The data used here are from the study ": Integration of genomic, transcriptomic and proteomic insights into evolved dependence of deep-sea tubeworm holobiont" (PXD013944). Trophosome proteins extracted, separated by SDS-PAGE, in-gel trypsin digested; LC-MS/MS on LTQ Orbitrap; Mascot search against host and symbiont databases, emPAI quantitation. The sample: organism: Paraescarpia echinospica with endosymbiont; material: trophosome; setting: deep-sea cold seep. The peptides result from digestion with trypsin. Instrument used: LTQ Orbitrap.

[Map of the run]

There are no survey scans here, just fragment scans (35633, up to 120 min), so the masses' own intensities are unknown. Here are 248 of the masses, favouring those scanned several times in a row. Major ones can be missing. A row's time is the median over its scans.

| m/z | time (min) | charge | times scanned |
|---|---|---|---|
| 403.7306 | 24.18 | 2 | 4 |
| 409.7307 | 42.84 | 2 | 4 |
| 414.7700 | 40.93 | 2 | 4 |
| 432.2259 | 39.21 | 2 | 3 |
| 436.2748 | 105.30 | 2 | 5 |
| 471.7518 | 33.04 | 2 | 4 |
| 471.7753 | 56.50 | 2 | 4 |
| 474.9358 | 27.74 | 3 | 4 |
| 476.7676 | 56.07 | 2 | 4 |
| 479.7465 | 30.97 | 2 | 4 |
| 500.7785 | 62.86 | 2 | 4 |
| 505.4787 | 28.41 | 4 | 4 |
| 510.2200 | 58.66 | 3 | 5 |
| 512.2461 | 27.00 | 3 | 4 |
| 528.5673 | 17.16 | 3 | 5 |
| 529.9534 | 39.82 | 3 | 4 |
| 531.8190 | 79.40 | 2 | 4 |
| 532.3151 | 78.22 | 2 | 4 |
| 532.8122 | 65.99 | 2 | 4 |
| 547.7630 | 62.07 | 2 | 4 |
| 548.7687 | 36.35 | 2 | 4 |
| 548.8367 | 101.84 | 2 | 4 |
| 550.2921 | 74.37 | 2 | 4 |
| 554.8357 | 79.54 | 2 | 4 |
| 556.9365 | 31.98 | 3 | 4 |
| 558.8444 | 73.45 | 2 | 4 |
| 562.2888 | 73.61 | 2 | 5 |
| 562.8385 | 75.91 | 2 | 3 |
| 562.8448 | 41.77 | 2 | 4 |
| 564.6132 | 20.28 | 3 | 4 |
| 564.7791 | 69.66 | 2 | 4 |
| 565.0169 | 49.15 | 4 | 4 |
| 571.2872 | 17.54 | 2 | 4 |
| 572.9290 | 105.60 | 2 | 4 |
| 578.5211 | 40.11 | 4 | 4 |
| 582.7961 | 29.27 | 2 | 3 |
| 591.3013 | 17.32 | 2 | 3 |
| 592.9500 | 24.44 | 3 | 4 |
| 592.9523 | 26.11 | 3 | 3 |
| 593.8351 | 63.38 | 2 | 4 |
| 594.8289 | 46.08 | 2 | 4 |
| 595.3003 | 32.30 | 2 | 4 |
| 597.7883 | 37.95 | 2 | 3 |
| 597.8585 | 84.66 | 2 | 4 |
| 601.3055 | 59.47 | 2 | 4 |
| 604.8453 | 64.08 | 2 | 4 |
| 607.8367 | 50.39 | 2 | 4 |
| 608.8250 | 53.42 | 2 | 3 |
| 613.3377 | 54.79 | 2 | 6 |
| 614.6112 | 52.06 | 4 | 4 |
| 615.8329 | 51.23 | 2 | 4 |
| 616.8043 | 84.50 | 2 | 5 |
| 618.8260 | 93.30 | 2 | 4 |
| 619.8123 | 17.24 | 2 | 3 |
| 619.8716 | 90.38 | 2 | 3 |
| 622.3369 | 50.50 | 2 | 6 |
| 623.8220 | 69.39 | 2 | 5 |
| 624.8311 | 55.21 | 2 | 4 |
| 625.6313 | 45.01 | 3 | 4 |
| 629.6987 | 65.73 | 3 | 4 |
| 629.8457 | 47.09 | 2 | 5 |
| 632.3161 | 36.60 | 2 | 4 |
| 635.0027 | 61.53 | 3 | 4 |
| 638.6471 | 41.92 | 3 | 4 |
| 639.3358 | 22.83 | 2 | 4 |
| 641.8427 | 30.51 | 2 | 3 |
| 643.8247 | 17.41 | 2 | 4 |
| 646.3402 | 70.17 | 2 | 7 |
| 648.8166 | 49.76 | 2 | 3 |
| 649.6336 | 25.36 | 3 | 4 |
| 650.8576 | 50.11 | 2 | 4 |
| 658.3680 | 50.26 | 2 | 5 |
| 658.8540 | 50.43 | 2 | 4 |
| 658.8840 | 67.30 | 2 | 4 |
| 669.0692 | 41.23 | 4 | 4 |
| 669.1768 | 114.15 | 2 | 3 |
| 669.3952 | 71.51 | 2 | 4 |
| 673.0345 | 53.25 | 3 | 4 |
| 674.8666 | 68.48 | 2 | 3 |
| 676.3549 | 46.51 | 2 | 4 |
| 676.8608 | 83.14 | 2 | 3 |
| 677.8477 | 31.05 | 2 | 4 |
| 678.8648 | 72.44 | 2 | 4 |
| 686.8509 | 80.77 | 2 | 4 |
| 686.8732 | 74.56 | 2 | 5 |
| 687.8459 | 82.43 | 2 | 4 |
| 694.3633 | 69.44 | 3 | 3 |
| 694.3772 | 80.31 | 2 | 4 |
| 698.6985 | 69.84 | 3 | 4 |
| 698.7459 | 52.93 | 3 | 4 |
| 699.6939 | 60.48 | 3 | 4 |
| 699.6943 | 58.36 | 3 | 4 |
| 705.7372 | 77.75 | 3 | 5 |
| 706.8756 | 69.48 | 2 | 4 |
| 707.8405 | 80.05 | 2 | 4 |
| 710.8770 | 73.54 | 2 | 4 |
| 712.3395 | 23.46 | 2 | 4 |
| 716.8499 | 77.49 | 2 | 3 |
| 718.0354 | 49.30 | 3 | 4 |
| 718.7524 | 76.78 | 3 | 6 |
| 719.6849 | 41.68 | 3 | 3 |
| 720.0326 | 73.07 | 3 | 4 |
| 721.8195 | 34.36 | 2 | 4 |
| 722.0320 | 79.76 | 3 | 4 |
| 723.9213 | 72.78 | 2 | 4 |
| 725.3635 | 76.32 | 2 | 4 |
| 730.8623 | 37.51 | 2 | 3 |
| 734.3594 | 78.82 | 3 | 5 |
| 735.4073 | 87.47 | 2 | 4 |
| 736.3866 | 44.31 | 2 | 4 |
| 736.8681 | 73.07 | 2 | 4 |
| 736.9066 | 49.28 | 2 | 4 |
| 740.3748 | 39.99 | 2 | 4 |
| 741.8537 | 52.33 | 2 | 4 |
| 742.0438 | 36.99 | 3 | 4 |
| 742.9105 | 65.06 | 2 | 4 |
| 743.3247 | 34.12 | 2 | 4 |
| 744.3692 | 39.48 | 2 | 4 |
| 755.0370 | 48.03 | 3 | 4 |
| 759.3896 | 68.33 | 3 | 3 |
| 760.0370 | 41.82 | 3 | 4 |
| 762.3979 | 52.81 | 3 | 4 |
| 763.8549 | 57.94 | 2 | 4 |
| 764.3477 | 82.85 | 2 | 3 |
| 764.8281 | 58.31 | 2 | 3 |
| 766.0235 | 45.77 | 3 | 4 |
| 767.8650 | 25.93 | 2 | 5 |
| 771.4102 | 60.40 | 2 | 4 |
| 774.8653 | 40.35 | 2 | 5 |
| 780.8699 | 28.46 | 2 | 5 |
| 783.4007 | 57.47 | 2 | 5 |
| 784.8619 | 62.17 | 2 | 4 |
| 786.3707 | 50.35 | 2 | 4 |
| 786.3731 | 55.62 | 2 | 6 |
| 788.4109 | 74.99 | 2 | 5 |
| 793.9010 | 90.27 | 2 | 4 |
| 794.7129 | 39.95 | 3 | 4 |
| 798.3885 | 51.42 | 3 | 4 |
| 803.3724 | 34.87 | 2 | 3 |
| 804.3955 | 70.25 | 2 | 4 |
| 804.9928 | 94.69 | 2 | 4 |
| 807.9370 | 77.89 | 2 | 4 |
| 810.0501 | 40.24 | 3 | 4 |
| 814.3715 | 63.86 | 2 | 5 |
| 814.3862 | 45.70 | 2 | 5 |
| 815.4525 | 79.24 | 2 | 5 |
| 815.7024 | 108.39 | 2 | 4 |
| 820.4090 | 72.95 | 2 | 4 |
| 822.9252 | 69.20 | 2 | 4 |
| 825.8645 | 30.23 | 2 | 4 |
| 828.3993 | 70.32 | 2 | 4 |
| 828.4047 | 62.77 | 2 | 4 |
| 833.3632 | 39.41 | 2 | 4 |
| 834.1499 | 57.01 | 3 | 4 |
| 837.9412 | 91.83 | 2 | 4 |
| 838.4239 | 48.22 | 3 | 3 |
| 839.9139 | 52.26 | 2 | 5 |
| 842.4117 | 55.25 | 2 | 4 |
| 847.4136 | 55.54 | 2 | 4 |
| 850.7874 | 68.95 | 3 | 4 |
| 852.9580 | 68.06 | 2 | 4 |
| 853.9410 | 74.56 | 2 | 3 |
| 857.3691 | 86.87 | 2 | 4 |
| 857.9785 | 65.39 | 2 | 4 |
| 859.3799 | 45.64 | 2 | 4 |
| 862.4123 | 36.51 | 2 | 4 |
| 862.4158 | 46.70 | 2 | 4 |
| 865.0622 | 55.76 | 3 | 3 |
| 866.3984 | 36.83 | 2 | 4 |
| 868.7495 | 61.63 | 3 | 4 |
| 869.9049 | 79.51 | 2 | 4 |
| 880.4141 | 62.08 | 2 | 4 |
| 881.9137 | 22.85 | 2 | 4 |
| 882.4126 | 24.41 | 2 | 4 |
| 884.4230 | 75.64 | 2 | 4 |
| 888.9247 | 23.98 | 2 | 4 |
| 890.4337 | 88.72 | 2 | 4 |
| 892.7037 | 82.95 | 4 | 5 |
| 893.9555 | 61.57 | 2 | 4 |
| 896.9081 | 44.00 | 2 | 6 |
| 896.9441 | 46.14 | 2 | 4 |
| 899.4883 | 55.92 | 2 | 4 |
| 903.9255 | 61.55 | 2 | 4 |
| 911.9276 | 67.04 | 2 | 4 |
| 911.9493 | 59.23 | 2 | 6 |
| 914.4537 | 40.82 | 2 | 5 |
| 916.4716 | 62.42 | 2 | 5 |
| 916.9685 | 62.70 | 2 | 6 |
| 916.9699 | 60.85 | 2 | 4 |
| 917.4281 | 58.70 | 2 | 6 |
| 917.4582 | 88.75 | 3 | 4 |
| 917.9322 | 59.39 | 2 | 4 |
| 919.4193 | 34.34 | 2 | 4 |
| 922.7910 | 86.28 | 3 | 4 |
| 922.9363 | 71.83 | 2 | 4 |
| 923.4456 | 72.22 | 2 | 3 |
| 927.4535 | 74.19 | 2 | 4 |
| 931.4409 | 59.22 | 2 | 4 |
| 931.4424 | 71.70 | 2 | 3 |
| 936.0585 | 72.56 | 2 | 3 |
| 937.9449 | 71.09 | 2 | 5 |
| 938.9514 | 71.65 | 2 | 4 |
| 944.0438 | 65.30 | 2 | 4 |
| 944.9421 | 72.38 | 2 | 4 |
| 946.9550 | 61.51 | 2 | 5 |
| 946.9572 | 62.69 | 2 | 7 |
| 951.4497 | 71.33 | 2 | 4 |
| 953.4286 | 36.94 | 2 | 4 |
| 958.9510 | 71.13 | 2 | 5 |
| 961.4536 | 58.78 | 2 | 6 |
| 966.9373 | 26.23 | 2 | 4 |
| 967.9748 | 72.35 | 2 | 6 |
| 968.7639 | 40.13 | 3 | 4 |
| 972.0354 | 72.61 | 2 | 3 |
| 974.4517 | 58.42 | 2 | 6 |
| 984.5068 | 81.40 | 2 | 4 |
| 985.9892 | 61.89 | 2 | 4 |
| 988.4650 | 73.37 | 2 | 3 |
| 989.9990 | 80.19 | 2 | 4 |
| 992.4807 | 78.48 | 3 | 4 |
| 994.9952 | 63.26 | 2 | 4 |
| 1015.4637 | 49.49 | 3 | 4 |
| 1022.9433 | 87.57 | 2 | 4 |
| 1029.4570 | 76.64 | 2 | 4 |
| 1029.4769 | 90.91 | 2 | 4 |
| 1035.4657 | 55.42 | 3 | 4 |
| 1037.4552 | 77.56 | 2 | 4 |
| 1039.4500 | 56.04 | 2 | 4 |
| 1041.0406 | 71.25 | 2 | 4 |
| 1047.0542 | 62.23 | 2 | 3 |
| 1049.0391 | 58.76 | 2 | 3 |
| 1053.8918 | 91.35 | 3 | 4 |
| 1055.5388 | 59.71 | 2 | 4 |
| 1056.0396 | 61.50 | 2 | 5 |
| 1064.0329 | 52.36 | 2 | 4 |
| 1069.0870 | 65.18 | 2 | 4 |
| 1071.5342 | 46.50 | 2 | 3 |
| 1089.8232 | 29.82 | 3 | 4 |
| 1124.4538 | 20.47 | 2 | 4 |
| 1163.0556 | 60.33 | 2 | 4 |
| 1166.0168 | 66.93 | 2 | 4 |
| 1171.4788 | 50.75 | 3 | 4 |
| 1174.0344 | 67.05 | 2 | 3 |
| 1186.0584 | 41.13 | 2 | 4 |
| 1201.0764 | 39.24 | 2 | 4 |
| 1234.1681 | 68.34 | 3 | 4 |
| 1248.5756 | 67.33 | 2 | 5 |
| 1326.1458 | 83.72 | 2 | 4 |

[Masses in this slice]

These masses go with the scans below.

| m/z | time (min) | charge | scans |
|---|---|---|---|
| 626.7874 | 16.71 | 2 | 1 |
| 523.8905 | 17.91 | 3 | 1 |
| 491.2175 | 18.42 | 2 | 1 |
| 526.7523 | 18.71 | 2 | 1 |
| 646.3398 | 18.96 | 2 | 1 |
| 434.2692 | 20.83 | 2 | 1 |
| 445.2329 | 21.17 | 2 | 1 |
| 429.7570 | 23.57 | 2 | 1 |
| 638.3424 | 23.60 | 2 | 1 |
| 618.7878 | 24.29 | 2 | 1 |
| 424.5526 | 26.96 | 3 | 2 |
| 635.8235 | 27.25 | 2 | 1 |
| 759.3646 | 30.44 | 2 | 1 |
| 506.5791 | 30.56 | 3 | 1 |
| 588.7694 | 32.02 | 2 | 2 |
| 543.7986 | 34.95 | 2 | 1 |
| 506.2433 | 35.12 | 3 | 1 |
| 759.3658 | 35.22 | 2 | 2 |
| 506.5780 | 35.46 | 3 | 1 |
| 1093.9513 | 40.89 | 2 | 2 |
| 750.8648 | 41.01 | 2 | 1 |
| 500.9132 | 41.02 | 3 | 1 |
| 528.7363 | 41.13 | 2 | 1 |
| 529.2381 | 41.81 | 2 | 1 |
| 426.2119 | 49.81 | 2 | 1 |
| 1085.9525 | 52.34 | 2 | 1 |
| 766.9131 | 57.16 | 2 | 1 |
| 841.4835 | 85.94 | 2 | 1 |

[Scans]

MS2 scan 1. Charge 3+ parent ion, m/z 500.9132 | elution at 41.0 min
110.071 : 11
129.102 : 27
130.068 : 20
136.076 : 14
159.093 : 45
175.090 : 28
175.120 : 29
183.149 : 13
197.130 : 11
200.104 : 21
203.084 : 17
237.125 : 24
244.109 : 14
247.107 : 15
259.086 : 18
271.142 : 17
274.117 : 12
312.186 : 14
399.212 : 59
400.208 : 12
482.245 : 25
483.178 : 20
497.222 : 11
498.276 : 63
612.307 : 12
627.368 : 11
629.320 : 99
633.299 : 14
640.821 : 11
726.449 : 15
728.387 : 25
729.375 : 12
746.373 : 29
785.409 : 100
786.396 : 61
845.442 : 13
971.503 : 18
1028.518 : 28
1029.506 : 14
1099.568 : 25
Fragment assignments: {"y1": 175.120, "y3": 399.212, "y4": 498.276, "y5": 629.320, "y6": 728.387, "y7": 785.409, "y8": 971.503, "y9": 1028.518, "y10": 1099.568, "b2": 203.084, "y12-H2O²⁺": 640.821, "a2": 175.090, "AQ internal": 200.104, "GW internal": 244.109, "AQA internal": 271.142, "immonium H": 110.071, "immonium W": 159.093}
Putative IDs: {"MAQAAGWGVMVSHR": "secure"}

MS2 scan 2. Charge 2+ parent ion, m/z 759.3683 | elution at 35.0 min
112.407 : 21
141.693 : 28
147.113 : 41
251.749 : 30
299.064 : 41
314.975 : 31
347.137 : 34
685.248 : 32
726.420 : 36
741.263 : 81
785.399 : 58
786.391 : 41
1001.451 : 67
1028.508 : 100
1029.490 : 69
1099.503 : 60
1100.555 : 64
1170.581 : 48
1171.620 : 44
Fragment assignments: {"y7": 785.399, "y9": 1028.508, "y11": 1170.581, "b3": 347.137, "b10-H2O": 1001.451}
Putative IDs: {"M[Oxidation]AQAAGWGVMVSHR selected as M+1": "uncertain"}

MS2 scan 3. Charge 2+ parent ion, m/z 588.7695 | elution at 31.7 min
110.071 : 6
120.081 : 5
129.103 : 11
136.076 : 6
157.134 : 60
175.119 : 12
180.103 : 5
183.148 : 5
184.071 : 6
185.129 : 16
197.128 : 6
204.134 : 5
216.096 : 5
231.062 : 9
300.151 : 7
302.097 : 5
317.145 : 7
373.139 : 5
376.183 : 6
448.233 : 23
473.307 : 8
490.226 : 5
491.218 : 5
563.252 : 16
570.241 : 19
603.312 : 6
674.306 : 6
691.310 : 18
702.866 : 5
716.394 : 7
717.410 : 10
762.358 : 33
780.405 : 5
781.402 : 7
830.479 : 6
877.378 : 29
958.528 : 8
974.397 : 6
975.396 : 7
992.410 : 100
Fragment assignments: {"y1": 175.119, "y3": 448.233, "y4": 563.252, "y5": 691.310, "y6": 762.358, "y7": 877.378, "y8": 992.410, "b2": 185.129, "b3": 300.151, "y8-H2O": 974.397, "y8-NH3": 975.396, "a2": 157.134, "DD internal": 231.062, "DDA internal": 302.097}
Putative IDs: {"AIDDAQDSWR": "secure"}

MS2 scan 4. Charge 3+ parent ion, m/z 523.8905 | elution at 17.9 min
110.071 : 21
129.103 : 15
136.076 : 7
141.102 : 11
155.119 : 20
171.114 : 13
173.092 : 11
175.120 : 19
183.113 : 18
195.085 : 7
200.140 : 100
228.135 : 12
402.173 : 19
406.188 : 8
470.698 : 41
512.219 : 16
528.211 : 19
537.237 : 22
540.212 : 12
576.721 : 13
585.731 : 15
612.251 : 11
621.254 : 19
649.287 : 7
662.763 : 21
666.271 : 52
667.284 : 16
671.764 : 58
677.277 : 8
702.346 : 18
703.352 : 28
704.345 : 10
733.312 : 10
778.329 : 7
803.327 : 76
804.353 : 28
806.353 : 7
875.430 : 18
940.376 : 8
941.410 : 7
Fragment assignments: {"y1": 175.120, "y3": 406.188, "y4": 537.237, "y5": 666.271, "y6": 803.327, "y6²⁺": 402.173, "y7": 940.376, "y7²⁺": 470.698, "y8²⁺": 528.211, "y9²⁺": 585.731, "y10²⁺": 621.254, "y11²⁺": 671.764, "b2": 228.135, "b11²⁺": 662.763, "y3-NH3²⁺": 195.085, "y9-H2O²⁺": 576.721, "b6-H2O": 612.251, "a2": 200.140, "TA internal": 173.092, "immonium H": 110.071}
Putative IDs: {"NITADDHHEMC[Carbamidomethyl]AR": "secure"}

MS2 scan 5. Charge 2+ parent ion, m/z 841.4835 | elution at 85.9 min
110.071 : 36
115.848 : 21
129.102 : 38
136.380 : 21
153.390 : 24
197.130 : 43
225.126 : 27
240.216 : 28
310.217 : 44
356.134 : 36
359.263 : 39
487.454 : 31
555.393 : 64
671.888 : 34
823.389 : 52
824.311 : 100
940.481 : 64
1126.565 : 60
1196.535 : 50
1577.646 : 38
Fragment assignments: {"y3": 359.263, "y5": 555.393, "b8": 940.481, "b9": 1126.565, "y1-H2O": 129.102, "immonium H": 110.071}
Putative IDs: {"GELHYNLLWPVLVK selected as M+1": "outside chance"}

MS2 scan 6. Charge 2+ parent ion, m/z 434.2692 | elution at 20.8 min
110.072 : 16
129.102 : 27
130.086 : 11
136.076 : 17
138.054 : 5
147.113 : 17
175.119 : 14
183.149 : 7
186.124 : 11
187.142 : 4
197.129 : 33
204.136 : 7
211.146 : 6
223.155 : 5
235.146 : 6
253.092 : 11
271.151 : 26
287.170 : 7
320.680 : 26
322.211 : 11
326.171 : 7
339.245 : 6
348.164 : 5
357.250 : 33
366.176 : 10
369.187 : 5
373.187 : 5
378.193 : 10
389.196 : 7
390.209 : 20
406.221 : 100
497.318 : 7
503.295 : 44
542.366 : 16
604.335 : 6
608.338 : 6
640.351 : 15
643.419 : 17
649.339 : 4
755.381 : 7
Fragment assignments: {"y1": 147.113, "y3": 357.250, "y5": 542.366, "y6": 643.419, "y6²⁺": 322.211, "b3": 326.171, "b6": 608.338, "y1-H2O": 129.102, "y1-NH3": 130.086, "a2": 197.129, "TGK internal": 287.170}
Putative IDs: {"[Gln->pyro-Glu]-QITGKPIK": "secure"}

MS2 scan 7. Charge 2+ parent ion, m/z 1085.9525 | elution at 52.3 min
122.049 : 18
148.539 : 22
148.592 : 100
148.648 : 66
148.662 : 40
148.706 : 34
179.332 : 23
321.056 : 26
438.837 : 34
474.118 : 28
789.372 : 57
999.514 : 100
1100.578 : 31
Fragment assignments: {"y7": 789.372, "y9": 999.514, "y10": 1100.578}
Putative IDs: {"VC[Carbamidomethyl]DC[Carbamidomethyl]TMDGMTPIPTEGTER selected as M+1": "uncertain"}

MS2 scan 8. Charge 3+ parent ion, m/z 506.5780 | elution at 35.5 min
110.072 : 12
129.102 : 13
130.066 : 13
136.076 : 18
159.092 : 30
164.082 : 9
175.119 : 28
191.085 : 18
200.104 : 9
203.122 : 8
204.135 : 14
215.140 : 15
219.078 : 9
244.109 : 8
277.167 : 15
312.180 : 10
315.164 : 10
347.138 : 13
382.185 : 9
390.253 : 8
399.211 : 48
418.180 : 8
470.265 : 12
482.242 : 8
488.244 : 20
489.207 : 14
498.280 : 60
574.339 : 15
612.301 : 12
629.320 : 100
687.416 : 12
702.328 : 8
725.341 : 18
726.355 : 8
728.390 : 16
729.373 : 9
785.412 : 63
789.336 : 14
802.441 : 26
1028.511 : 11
Fragment assignments: {"y1": 175.119, "y2": 312.180, "y3": 399.211, "y4": 498.280, "y5": 629.320, "y5²⁺": 315.164, "y6": 728.390, "y7": 785.412, "y9": 1028.511, "b2": 219.078, "b3": 347.138, "b4": 418.180, "b8": 789.336, "y3-NH3": 382.185, "b8-CH4SO": 725.341, "a2": 191.085, "AQ internal": 200.104, "GW internal": 244.109, "immonium H": 110.072, "immonium W": 159.092}
Putative IDs: {"M[Oxidation]AQAAGWGVMVSHR selected as M+1": "secure"}

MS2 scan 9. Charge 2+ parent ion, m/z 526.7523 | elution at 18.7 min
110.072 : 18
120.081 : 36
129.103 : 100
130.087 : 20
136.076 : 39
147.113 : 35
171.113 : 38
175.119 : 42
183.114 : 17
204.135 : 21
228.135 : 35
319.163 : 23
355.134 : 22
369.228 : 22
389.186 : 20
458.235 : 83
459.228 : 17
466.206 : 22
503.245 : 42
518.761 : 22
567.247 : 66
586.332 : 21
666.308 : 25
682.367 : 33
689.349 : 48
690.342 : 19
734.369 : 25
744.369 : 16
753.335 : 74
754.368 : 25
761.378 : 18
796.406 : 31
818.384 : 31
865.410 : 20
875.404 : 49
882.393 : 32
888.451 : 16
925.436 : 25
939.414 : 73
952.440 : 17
Fragment assignments: {"y1": 147.113, "y2": 204.135, "y3": 319.163, "y4": 466.206, "y5": 567.247, "y6": 666.308, "y7": 753.335, "y8": 882.393, "y9": 939.414, "b2": 171.113, "y1-H2O": 129.103, "y1-NH3": 130.087, "y5-CH4SO": 503.245, "y7-CH4SO": 689.349}
Putative IDs: {"LGESVTM[Oxidation]DGK": "secure"}

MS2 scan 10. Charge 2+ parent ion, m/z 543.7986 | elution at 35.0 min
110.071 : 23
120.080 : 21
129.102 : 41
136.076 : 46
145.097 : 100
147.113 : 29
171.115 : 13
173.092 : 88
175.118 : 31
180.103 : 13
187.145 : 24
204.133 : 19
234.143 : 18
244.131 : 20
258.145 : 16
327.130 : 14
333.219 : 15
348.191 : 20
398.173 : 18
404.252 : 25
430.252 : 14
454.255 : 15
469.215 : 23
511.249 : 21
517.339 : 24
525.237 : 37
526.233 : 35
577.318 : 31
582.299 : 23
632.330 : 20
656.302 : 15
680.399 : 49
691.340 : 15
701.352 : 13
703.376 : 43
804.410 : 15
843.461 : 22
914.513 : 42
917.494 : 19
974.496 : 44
Fragment assignments: {"y1": 147.113, "y2": 234.143, "y3": 333.219, "y4": 404.252, "y5": 517.339, "y6": 680.399, "y7": 843.461, "y8": 914.513, "b2": 173.092, "b3": 244.131, "y1-H2O": 129.102, "a2": 145.097, "AV internal": 171.115, "AVS internal": 258.145, "YIA internal": 348.191, "AYY internal": 398.173, "immonium Y": 136.076}
Putative IDs: {"TAAYYIAVSK": "secure"}

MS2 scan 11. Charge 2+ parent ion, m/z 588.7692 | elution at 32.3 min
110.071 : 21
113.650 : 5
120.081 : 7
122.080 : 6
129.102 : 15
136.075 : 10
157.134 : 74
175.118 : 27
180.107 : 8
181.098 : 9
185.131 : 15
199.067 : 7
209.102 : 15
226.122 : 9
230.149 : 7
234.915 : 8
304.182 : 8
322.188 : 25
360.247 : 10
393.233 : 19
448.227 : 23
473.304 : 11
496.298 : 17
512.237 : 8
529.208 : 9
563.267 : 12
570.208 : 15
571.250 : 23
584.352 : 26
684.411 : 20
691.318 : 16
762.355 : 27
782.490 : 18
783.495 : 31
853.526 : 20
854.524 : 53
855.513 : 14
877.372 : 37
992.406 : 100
The same precursor as scan 3. Shared peaks include scan 3's b2, y1, y3, y5, y6, y7 and y8.
Fragment assignments: {"y1": 175.118, "y3": 448.227, "y4": 563.267, "y5": 691.318, "y6": 762.355, "y7": 877.372, "y8": 992.406, "b2": 185.131, "a2": 157.134}
Putative IDs: {"AIDDAQDSWR": "secure"}
Looks chimeric with: ALHAVVPAALGR (2+, m/z 587.86): b3 322.188, y6 584.352, y8 782.490, y9 853.526

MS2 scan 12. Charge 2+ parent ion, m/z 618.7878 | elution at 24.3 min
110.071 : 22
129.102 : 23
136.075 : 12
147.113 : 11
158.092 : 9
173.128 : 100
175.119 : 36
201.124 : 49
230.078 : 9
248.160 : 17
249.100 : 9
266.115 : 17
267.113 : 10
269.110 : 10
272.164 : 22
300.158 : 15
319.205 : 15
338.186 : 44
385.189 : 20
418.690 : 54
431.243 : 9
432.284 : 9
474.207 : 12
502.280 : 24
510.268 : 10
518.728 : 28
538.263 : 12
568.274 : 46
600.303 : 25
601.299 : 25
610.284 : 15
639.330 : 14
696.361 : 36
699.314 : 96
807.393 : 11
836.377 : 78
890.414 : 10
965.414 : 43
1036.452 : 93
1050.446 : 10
Fragment assignments: {"y1": 175.119, "y2": 338.186, "y4": 568.274, "y5": 699.314, "y6": 836.377, "y6²⁺": 418.690, "y7": 965.414, "y8": 1036.452, "y8²⁺": 518.728, "b2": 201.124, "b3": 272.164, "b5": 538.263, "y1-NH3": 158.092, "y7-H2O²⁺": 474.207, "a2": 173.128, "a5": 510.268, "HM internal": 269.110, "immonium H": 110.071, "immonium Y": 136.075}
Putative IDs: {"SIAEHMTEYR": "secure"}

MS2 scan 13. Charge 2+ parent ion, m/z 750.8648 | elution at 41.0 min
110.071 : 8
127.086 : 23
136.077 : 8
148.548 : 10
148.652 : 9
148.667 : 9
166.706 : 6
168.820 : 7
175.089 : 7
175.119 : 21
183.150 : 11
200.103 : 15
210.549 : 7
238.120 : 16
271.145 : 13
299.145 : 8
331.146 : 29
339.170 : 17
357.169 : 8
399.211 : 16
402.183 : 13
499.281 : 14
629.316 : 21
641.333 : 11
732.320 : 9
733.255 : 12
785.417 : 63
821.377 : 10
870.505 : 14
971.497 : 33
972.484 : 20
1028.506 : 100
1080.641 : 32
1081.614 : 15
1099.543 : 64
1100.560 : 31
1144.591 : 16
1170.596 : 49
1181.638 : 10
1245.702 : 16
The same neutral mass as scan 1, in a different charge state and at about the same time. Shared peaks include scan 1's y1, y3, y5, y7, y8 and y9.
Fragment assignments: {"y1": 175.119, "y3": 399.211, "y5": 629.316, "y7": 785.417, "y8": 971.497, "y9": 1028.506, "y10": 1099.543, "y11": 1170.596, "b3": 331.146, "b4": 402.183, "a2": 175.089, "AQ internal": 200.103, "immonium H": 110.071}
Putative IDs: {"MAQAAGWGVMVSHR": "secure"}

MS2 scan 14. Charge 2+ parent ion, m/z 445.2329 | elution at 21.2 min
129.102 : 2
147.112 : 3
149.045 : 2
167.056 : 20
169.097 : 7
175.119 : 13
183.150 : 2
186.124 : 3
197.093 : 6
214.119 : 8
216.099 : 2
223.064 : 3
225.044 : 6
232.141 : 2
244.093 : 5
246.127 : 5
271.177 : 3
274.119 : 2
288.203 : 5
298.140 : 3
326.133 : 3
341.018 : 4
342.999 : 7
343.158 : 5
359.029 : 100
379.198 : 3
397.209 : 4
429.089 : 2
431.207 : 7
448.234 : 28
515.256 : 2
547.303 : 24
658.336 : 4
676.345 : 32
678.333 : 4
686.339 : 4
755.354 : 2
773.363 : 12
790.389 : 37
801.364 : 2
Fragment assignments: {"y1": 175.119, "y2": 288.203, "y3": 448.234, "y4": 547.303, "y5": 676.345, "y6": 790.389, "b2": 214.119, "b3": 343.158, "y2-NH3": 271.177, "y3-NH3": 431.207, "y5-H2O": 658.336, "y6-NH3": 773.363, "b2-NH3": 197.093, "b3-NH3": 326.133, "a2": 186.124, "NE-CO internal": 216.099, "NE internal": 244.093}
Putative IDs: {"VNEVC[Carbamidomethyl]LR": "secure"}

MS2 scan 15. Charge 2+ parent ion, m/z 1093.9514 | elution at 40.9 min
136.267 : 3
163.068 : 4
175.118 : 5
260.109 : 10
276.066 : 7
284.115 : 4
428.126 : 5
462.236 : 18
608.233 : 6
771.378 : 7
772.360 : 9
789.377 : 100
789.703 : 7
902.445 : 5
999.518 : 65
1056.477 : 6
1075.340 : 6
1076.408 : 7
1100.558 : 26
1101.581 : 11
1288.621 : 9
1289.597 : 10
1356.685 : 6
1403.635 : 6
Fragment assignments: {"y1": 175.118, "y4": 462.236, "y7": 789.377, "y8": 902.445, "y9": 999.518, "y10": 1100.558, "y12": 1288.621, "y13": 1403.635, "b2": 260.109, "y7-H2O": 771.378, "y7-NH3": 772.360, "C[Carbamidomethyl]D internal": 276.066}
Putative IDs: {"VC[Carbamidomethyl]DC[Carbamidomethyl]TM[Oxidation]DGMTPIPTEGTER selected as M+1": "secure"}

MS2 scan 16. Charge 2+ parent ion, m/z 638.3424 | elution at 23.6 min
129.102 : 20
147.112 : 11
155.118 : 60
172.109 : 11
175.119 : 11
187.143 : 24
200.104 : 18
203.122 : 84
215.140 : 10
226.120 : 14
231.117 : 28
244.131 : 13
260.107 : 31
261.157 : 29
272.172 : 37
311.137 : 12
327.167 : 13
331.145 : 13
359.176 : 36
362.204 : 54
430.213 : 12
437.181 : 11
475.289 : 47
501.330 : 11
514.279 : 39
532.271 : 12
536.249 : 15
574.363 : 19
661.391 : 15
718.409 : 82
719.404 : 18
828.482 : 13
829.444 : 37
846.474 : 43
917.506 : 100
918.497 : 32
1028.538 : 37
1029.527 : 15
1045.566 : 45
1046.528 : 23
Fragment assignments: {"y1": 147.112, "y2": 261.157, "y3": 362.204, "y4": 475.289, "y5": 574.363, "y6": 661.391, "y7": 718.409, "y8": 846.474, "y9": 917.506, "y10": 1045.566, "b2": 231.117, "b3": 359.176, "b4": 430.213, "y1-H2O": 129.102, "y2-NH3": 244.131, "y8-NH3": 829.444, "y10-NH3": 1028.538, "y10-H2O²⁺": 514.279, "a2": 203.122, "QA-CO internal": 172.109, "LT-CO internal": 187.143, "QA internal": 200.104, "LT internal": 215.140, "MQ internal": 260.107, "MQA internal": 331.145}
Putative IDs: {"VMQAQGSVLTNK": "secure"}

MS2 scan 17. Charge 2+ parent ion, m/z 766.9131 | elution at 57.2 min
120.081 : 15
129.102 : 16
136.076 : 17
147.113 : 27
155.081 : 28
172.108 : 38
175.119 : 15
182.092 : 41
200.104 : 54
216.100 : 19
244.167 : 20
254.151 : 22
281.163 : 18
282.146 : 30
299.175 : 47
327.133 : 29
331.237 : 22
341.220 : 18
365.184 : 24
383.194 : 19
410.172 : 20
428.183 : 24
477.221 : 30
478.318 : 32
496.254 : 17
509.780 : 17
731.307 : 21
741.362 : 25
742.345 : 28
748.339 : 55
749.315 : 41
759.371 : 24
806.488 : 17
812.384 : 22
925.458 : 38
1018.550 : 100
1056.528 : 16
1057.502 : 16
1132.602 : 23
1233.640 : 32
Fragment assignments: {"y1": 147.113, "y3": 331.237, "y7": 806.488, "y9": 1018.550, "y9²⁺": 509.780, "y10": 1132.602, "y11": 1233.640, "b2": 200.104, "b3": 299.175, "y1-H2O": 129.102, "b2-H2O": 182.092, "b3-H2O": 281.163, "b3-NH3": 282.146, "b4-NH3": 383.194, "b5-H2O": 496.254, "a2": 172.108, "TN internal": 216.100, "NPD internal": 327.133, "immonium F": 120.081}
Putative IDs: {"QAVTNPDNTLFAIK selected as M+1": "secure"}

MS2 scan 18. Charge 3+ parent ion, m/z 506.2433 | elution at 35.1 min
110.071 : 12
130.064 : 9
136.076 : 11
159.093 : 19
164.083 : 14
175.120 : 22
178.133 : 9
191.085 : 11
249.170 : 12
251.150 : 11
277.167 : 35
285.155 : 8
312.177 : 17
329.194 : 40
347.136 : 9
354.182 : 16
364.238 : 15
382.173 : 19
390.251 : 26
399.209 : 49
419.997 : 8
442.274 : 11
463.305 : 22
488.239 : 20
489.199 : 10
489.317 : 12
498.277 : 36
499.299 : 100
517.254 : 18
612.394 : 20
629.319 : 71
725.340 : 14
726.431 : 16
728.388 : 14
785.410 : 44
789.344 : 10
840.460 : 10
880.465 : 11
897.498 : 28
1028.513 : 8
Compared with scan 1, the neutral mass is about 15.99 Da heavier. Shared peaks include that scan's y1, y3, y4, y5, y6, y7 and y9.
Fragment assignments: {"y1": 175.120, "y2": 312.177, "y3": 399.209, "y4": 498.277, "y5": 629.319, "y6": 728.388, "y7": 785.410, "y9": 1028.513, "b3": 347.136, "b8": 789.344, "b8-CH4SO": 725.340, "a2": 191.085, "immonium H": 110.071, "immonium W": 159.093}
Putative IDs: {"M[Oxidation]AQAAGWGVMVSHR": "secure"}

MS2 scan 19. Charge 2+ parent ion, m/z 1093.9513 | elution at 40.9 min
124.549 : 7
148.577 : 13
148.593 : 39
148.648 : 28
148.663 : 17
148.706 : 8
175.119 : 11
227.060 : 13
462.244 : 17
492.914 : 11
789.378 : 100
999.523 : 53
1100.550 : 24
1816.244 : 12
Fragment assignments: {"y1": 175.119, "y7": 789.378, "y9": 999.523, "y10": 1100.550}
Putative IDs: {"VC[Carbamidomethyl]DC[Carbamidomethyl]TM[Oxidation]DGMTPIPTEGTER selected as M+1": "outside chance", "VC[Carbamidomethyl]DC[Carbamidomethyl]TMDGM[Oxidation]TPIPTEGTER selected as M+1": "outside chance"}

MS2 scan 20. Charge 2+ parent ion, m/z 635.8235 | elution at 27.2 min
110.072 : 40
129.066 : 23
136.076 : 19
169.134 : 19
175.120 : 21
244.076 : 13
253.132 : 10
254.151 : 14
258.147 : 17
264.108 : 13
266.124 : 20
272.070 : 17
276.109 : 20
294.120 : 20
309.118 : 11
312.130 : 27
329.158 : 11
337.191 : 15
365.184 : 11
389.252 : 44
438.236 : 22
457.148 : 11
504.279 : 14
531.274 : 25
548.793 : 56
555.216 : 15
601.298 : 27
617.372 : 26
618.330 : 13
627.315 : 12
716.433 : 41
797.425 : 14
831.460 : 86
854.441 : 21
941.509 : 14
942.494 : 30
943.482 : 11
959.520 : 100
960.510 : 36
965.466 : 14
Fragment assignments: {"y1": 175.120, "y3": 389.252, "y4": 504.279, "y6": 716.433, "y7": 831.460, "y8": 959.520, "y9²⁺": 548.793, "b3": 312.130, "b5": 555.216, "y8-H2O": 941.509, "y8-NH3": 942.494, "b3-H2O": 294.120, "precursor-NH3²⁺": 627.315, "HQ internal": 266.124, "immonium H": 110.072}
Putative IDs: {"SSHQDVLDTIR": "secure"}

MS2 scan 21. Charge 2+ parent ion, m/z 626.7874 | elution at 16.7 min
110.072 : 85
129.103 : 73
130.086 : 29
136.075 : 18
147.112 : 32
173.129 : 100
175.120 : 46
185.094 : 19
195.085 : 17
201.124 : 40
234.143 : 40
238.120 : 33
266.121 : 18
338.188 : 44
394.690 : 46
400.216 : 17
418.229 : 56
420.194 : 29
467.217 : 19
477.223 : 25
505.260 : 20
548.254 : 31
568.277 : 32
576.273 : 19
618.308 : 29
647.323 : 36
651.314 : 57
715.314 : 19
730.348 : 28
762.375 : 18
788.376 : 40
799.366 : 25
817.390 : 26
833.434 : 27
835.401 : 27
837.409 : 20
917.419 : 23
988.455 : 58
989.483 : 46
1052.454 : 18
Against scan 12, this peptide measures about 16.00 Da heavier. The peaks in common include scan 12's b2, y1, y2 and y4. Shifted by that mass: scan 12's y5 to 715.314, y8 to 1052.454.
Fragment assignments: {"y1": 175.120, "y2": 338.188, "y4": 568.277, "y5": 715.314, "y8": 1052.454, "b2": 201.124, "y5-CH4SO": 651.314, "y6-CH4SO": 788.376, "y7-CH4SO": 917.419, "y8-CH4SO": 988.455, "a2": 173.129, "immonium H": 110.072, "immonium Y": 136.075}
Putative IDs: {"SIAEHM[Oxidation]TEYR": "secure"}

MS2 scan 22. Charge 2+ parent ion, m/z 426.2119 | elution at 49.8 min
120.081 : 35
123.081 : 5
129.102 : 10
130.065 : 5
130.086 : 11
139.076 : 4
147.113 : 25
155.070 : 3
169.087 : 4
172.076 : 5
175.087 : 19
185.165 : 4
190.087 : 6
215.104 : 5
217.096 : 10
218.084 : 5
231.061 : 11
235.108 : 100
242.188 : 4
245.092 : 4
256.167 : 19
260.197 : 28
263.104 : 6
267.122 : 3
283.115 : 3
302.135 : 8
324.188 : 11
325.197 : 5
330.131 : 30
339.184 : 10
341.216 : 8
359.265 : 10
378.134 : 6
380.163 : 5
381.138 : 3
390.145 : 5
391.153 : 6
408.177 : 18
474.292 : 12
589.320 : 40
Fragment assignments: {"y1": 147.113, "y2": 260.197, "y3": 359.265, "y4": 474.292, "y5": 589.320, "b2": 263.104, "b3": 378.134, "y1-H2O": 129.102, "y1-NH3": 130.086, "y2-H2O": 242.188, "b2-H2O": 245.092, "a2": 235.108, "DV internal": 215.104, "DD internal": 231.061, "DDV internal": 330.131, "immonium F": 120.081}
Putative IDs: {"DFDDVLK": "secure"}

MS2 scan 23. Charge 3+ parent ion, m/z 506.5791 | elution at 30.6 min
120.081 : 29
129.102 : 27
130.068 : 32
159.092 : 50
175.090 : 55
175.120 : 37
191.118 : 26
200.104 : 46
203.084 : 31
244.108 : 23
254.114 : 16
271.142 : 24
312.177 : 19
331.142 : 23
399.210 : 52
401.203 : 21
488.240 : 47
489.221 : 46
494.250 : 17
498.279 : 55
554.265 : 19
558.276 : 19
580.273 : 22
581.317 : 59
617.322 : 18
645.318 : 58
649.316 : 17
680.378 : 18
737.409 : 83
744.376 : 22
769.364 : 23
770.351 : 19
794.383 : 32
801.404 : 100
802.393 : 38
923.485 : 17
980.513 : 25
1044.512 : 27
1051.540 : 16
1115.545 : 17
Fragment assignments: {"y1": 175.120, "y2": 312.177, "y3": 399.210, "y4": 498.279, "y5": 645.318, "y6": 744.376, "y7": 801.404, "y7²⁺": 401.203, "y8²⁺": 494.250, "y9": 1044.512, "y10": 1115.545, "y10²⁺": 558.276, "b2": 203.084, "b3": 331.142, "y5-CH4SO": 581.317, "y7-CH4SO": 737.409, "y8-CH4SO": 923.485, "y9-CH4SO": 980.513, "y10-CH4SO": 1051.540, "y12-NH3²⁺": 649.316, "a2": 175.090, "AQ internal": 200.104, "GW internal": 244.108, "AQA internal": 271.142, "immonium W": 159.092}
Putative IDs: {"MAQAAGWGVM[Oxidation]VSHR selected as M+1": "secure"}

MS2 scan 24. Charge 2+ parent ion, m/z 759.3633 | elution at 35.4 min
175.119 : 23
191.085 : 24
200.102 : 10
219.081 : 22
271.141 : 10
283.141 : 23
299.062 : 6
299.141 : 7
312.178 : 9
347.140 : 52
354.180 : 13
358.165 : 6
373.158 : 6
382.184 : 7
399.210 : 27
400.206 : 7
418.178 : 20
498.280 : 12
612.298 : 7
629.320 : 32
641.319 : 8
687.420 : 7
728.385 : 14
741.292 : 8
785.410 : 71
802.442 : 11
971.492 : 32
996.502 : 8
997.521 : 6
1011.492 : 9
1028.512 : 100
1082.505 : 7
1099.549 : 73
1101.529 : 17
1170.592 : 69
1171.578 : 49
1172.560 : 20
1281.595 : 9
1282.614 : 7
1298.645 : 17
Fragment assignments: {"y1": 175.119, "y2": 312.178, "y3": 399.210, "y4": 498.280, "y5": 629.320, "y6": 728.385, "y7": 785.410, "y8": 971.492, "y9": 1028.512, "y10": 1099.549, "y11": 1170.592, "y12": 1298.645, "b2": 219.081, "b3": 347.140, "b4": 418.178, "y3-NH3": 382.184, "y5-NH3": 612.298, "y9-NH3": 1011.492, "y12-NH3²⁺": 641.319, "b3-CH4SO": 283.141, "b4-CH4SO": 354.180, "a2": 191.085, "AQ internal": 200.102, "AQA internal": 271.141}
Putative IDs: {"M[Oxidation]AQAAGWGVMVSHR selected as M+1": "secure"}

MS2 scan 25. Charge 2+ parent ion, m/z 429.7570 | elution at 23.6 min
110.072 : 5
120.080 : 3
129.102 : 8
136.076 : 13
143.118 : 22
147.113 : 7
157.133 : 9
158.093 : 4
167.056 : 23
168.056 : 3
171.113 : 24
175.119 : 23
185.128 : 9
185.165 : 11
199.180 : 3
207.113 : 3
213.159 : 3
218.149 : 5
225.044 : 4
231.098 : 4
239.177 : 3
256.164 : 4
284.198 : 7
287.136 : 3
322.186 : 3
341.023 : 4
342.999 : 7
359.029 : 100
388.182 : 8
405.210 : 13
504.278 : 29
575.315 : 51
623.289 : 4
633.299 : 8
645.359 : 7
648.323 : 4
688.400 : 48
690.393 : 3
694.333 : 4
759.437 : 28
Fragment assignments: {"y1": 175.119, "y3": 405.210, "y4": 504.278, "y5": 575.315, "y6": 688.400, "y7": 759.437, "b2": 171.113, "b3": 284.198, "y1-NH3": 158.093, "y2-NH3": 287.136, "y3-NH3": 388.182, "a2": 143.118, "AL-CO internal": 157.133, "AL internal": 185.128, "TE internal": 231.098, "ALA internal": 256.164}
Putative IDs: {"VALAVTER": "secure"}

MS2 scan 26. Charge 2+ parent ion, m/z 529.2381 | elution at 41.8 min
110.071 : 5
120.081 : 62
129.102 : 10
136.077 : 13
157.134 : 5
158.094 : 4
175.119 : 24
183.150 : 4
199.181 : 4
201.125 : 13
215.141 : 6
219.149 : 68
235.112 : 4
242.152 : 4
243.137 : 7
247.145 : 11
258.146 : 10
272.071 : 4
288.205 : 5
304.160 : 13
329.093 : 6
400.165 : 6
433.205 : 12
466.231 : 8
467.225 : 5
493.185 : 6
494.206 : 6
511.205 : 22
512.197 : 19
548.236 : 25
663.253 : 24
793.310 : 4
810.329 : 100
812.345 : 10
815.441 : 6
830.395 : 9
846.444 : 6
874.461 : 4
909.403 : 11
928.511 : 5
Fragment assignments: {"y1": 175.119, "y2": 304.160, "y3": 433.205, "y4": 548.236, "y5": 663.253, "y6": 810.329, "y7": 909.403, "b2": 247.145, "y1-NH3": 158.094, "y6-NH3": 793.310, "a2": 219.149, "immonium F": 120.081}
Putative IDs: {"FVFDDEER selected as M+1": "secure"}

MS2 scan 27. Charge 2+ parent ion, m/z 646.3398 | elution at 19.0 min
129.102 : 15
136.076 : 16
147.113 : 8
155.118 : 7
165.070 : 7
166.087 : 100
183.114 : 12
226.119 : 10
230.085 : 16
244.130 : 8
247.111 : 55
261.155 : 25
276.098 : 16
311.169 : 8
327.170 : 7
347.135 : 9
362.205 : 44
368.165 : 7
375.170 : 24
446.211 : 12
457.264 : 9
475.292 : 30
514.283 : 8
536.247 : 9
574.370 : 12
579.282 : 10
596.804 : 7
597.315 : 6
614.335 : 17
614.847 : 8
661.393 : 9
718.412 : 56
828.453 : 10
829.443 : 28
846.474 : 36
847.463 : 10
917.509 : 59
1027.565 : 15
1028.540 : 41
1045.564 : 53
Against scan 16, the neutral mass is about 15.99 Da heavier. Shared peaks include that scan's y2, y3, y4, y6, y7, y8, y9 and y10. Moved by the same mass: that scan's b2 to 247.111, b3 to 375.170, b4 to 446.211.
Fragment assignments: {"y1": 147.113, "y2": 261.155, "y3": 362.205, "y4": 475.292, "y6": 661.393, "y7": 718.412, "y8": 846.474, "y9": 917.509, "y10": 1045.564, "y11²⁺": 596.804, "b2": 247.111, "b3": 375.170, "b4": 446.211, "y1-H2O": 129.102, "y2-NH3": 244.130, "y8-H2O": 828.453, "y8-NH3": 829.443, "y10-H2O": 1027.565, "y10-NH3": 1028.540, "y10-H2O²⁺": 514.283, "b2-CH4SO": 183.114}
Putative IDs: {"VM[Oxidation]QAQGSVLTNK": "secure"}

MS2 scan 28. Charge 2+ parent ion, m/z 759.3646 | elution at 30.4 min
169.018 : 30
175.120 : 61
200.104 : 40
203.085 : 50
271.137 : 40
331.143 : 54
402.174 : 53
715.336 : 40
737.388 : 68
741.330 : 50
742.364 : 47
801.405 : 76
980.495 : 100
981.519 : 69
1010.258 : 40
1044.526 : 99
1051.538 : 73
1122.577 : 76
Fragment assignments: {"y1": 175.120, "y7": 801.405, "b2": 203.085, "b3": 331.143, "b4": 402.174, "y10-CH4SO": 1051.538, "y11-CH4SO": 1122.577, "AAG internal": 200.104}
Putative IDs: {"MAQAAGWGVM[Oxidation]VSHR selected as M+1": "favoured"}

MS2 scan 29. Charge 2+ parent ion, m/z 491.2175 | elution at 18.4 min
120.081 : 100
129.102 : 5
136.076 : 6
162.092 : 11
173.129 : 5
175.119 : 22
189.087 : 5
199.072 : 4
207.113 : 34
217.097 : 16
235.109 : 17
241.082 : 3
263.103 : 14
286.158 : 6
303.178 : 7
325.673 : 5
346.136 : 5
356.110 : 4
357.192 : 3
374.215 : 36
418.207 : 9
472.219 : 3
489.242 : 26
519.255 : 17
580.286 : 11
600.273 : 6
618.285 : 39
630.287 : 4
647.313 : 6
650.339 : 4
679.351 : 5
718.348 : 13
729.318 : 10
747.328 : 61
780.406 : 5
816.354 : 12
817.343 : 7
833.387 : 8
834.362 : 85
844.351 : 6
Fragment assignments: {"y1": 175.119, "y2": 303.178, "y3": 374.215, "y4": 489.242, "y5": 618.285, "y6": 747.328, "y7": 834.362, "b2": 235.109, "y3-NH3": 357.192, "y4-NH3": 472.219, "y5-H2O": 600.273, "y6-H2O": 729.318, "y7-H2O": 816.354, "b2-H2O": 217.097, "b3-H2O": 346.136, "a2": 207.113, "immonium F": 120.081}
Putative IDs: {"FSEEDAQR": "secure"}

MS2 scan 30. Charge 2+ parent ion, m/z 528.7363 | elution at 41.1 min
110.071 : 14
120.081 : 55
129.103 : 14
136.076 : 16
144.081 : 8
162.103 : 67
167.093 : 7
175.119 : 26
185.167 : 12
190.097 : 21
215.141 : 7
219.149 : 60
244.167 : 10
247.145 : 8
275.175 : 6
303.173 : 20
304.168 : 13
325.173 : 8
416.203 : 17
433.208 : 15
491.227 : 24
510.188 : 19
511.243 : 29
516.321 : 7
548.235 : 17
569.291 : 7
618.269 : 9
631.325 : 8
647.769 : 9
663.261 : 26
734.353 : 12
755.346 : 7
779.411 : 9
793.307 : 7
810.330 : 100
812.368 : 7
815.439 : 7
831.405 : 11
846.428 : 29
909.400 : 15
Fragment assignments: {"y1": 175.119, "y2": 304.168, "y3": 433.208, "y4": 548.235, "y5": 663.261, "y6": 810.330, "y7": 909.400, "b2": 247.145, "y6-NH3": 793.307, "b4-H2O": 491.227, "a2": 219.149, "immonium F": 120.081}
Putative IDs: {"FVFDDEER": "secure"}

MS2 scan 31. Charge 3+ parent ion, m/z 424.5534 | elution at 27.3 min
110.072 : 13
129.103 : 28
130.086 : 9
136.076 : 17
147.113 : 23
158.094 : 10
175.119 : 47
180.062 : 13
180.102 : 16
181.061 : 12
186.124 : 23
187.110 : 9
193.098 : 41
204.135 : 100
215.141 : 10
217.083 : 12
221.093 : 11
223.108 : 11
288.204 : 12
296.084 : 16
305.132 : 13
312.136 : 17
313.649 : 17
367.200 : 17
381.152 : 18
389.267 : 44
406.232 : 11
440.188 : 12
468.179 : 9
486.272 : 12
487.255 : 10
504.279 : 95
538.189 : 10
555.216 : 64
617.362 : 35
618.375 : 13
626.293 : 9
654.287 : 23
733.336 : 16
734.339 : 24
Fragment assignments: {"y1": 175.119, "y2": 288.204, "y4": 504.279, "y5": 617.362, "b3": 312.136, "b4": 440.188, "b5": 555.216, "b6": 654.287, "y1-NH3": 158.094, "y3-H2O²⁺": 186.124, "y4-H2O": 486.272, "y4-NH3": 487.255, "b5-NH3": 538.189, "a6": 626.293, "TI internal": 215.141, "DT internal": 217.083, "HQD internal": 381.152, "immonium H": 110.072}
Putative IDs: {"SSHQDVLDTIR selected as M+1": "secure"}

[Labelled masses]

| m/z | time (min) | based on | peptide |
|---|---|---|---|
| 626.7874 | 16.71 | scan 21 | SIAEHM[Oxidation]TEYR |
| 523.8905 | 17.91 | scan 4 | NITADDHHEMC[Carbamidomethyl]AR |
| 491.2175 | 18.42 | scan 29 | FSEEDAQR |
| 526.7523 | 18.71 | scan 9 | LGESVTM[Oxidation]DGK |
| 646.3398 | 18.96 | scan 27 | VM[Oxidation]QAQGSVLTNK |
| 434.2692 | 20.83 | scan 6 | [Gln->pyro-Glu]-QITGKPIK |
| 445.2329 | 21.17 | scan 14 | VNEVC[Carbamidomethyl]LR |
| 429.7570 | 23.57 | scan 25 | VALAVTER |
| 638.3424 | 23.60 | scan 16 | VMQAQGSVLTNK |
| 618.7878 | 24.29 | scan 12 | SIAEHMTEYR |
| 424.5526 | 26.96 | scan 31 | SSHQDVLDTIR selected as M+1 |
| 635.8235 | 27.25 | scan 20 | SSHQDVLDTIR |
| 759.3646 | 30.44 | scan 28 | MAQAAGWGVM[Oxidation]VSHR selected as M+1 (uncertain) |
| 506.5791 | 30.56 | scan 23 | MAQAAGWGVM[Oxidation]VSHR selected as M+1 |
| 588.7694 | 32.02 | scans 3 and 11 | AIDDAQDSWR |
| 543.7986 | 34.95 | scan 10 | TAAYYIAVSK |
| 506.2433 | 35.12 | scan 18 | M[Oxidation]AQAAGWGVMVSHR |
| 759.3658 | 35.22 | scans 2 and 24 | M[Oxidation]AQAAGWGVMVSHR selected as M+1 |
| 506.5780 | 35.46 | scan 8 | M[Oxidation]AQAAGWGVMVSHR selected as M+1 |
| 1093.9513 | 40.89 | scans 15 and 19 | VC[Carbamidomethyl]DC[Carbamidomethyl]TM[Oxidation]DGMTPIPTEGTER selected as M+1 |
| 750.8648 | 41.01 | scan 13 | MAQAAGWGVMVSHR |
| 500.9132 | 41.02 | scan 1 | MAQAAGWGVMVSHR |
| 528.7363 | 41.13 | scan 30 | FVFDDEER |
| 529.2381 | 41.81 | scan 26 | FVFDDEER selected as M+1 |
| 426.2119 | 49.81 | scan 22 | DFDDVLK |
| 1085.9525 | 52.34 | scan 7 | VC[Carbamidomethyl]DC[Carbamidomethyl]TMDGMTPIPTEGTER selected as M+1 (uncertain) |
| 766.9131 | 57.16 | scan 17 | QAVTNPDNTLFAIK selected as M+1 |
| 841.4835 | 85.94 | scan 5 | GELHYNLLWPVLVK selected as M+1 (only a guess) |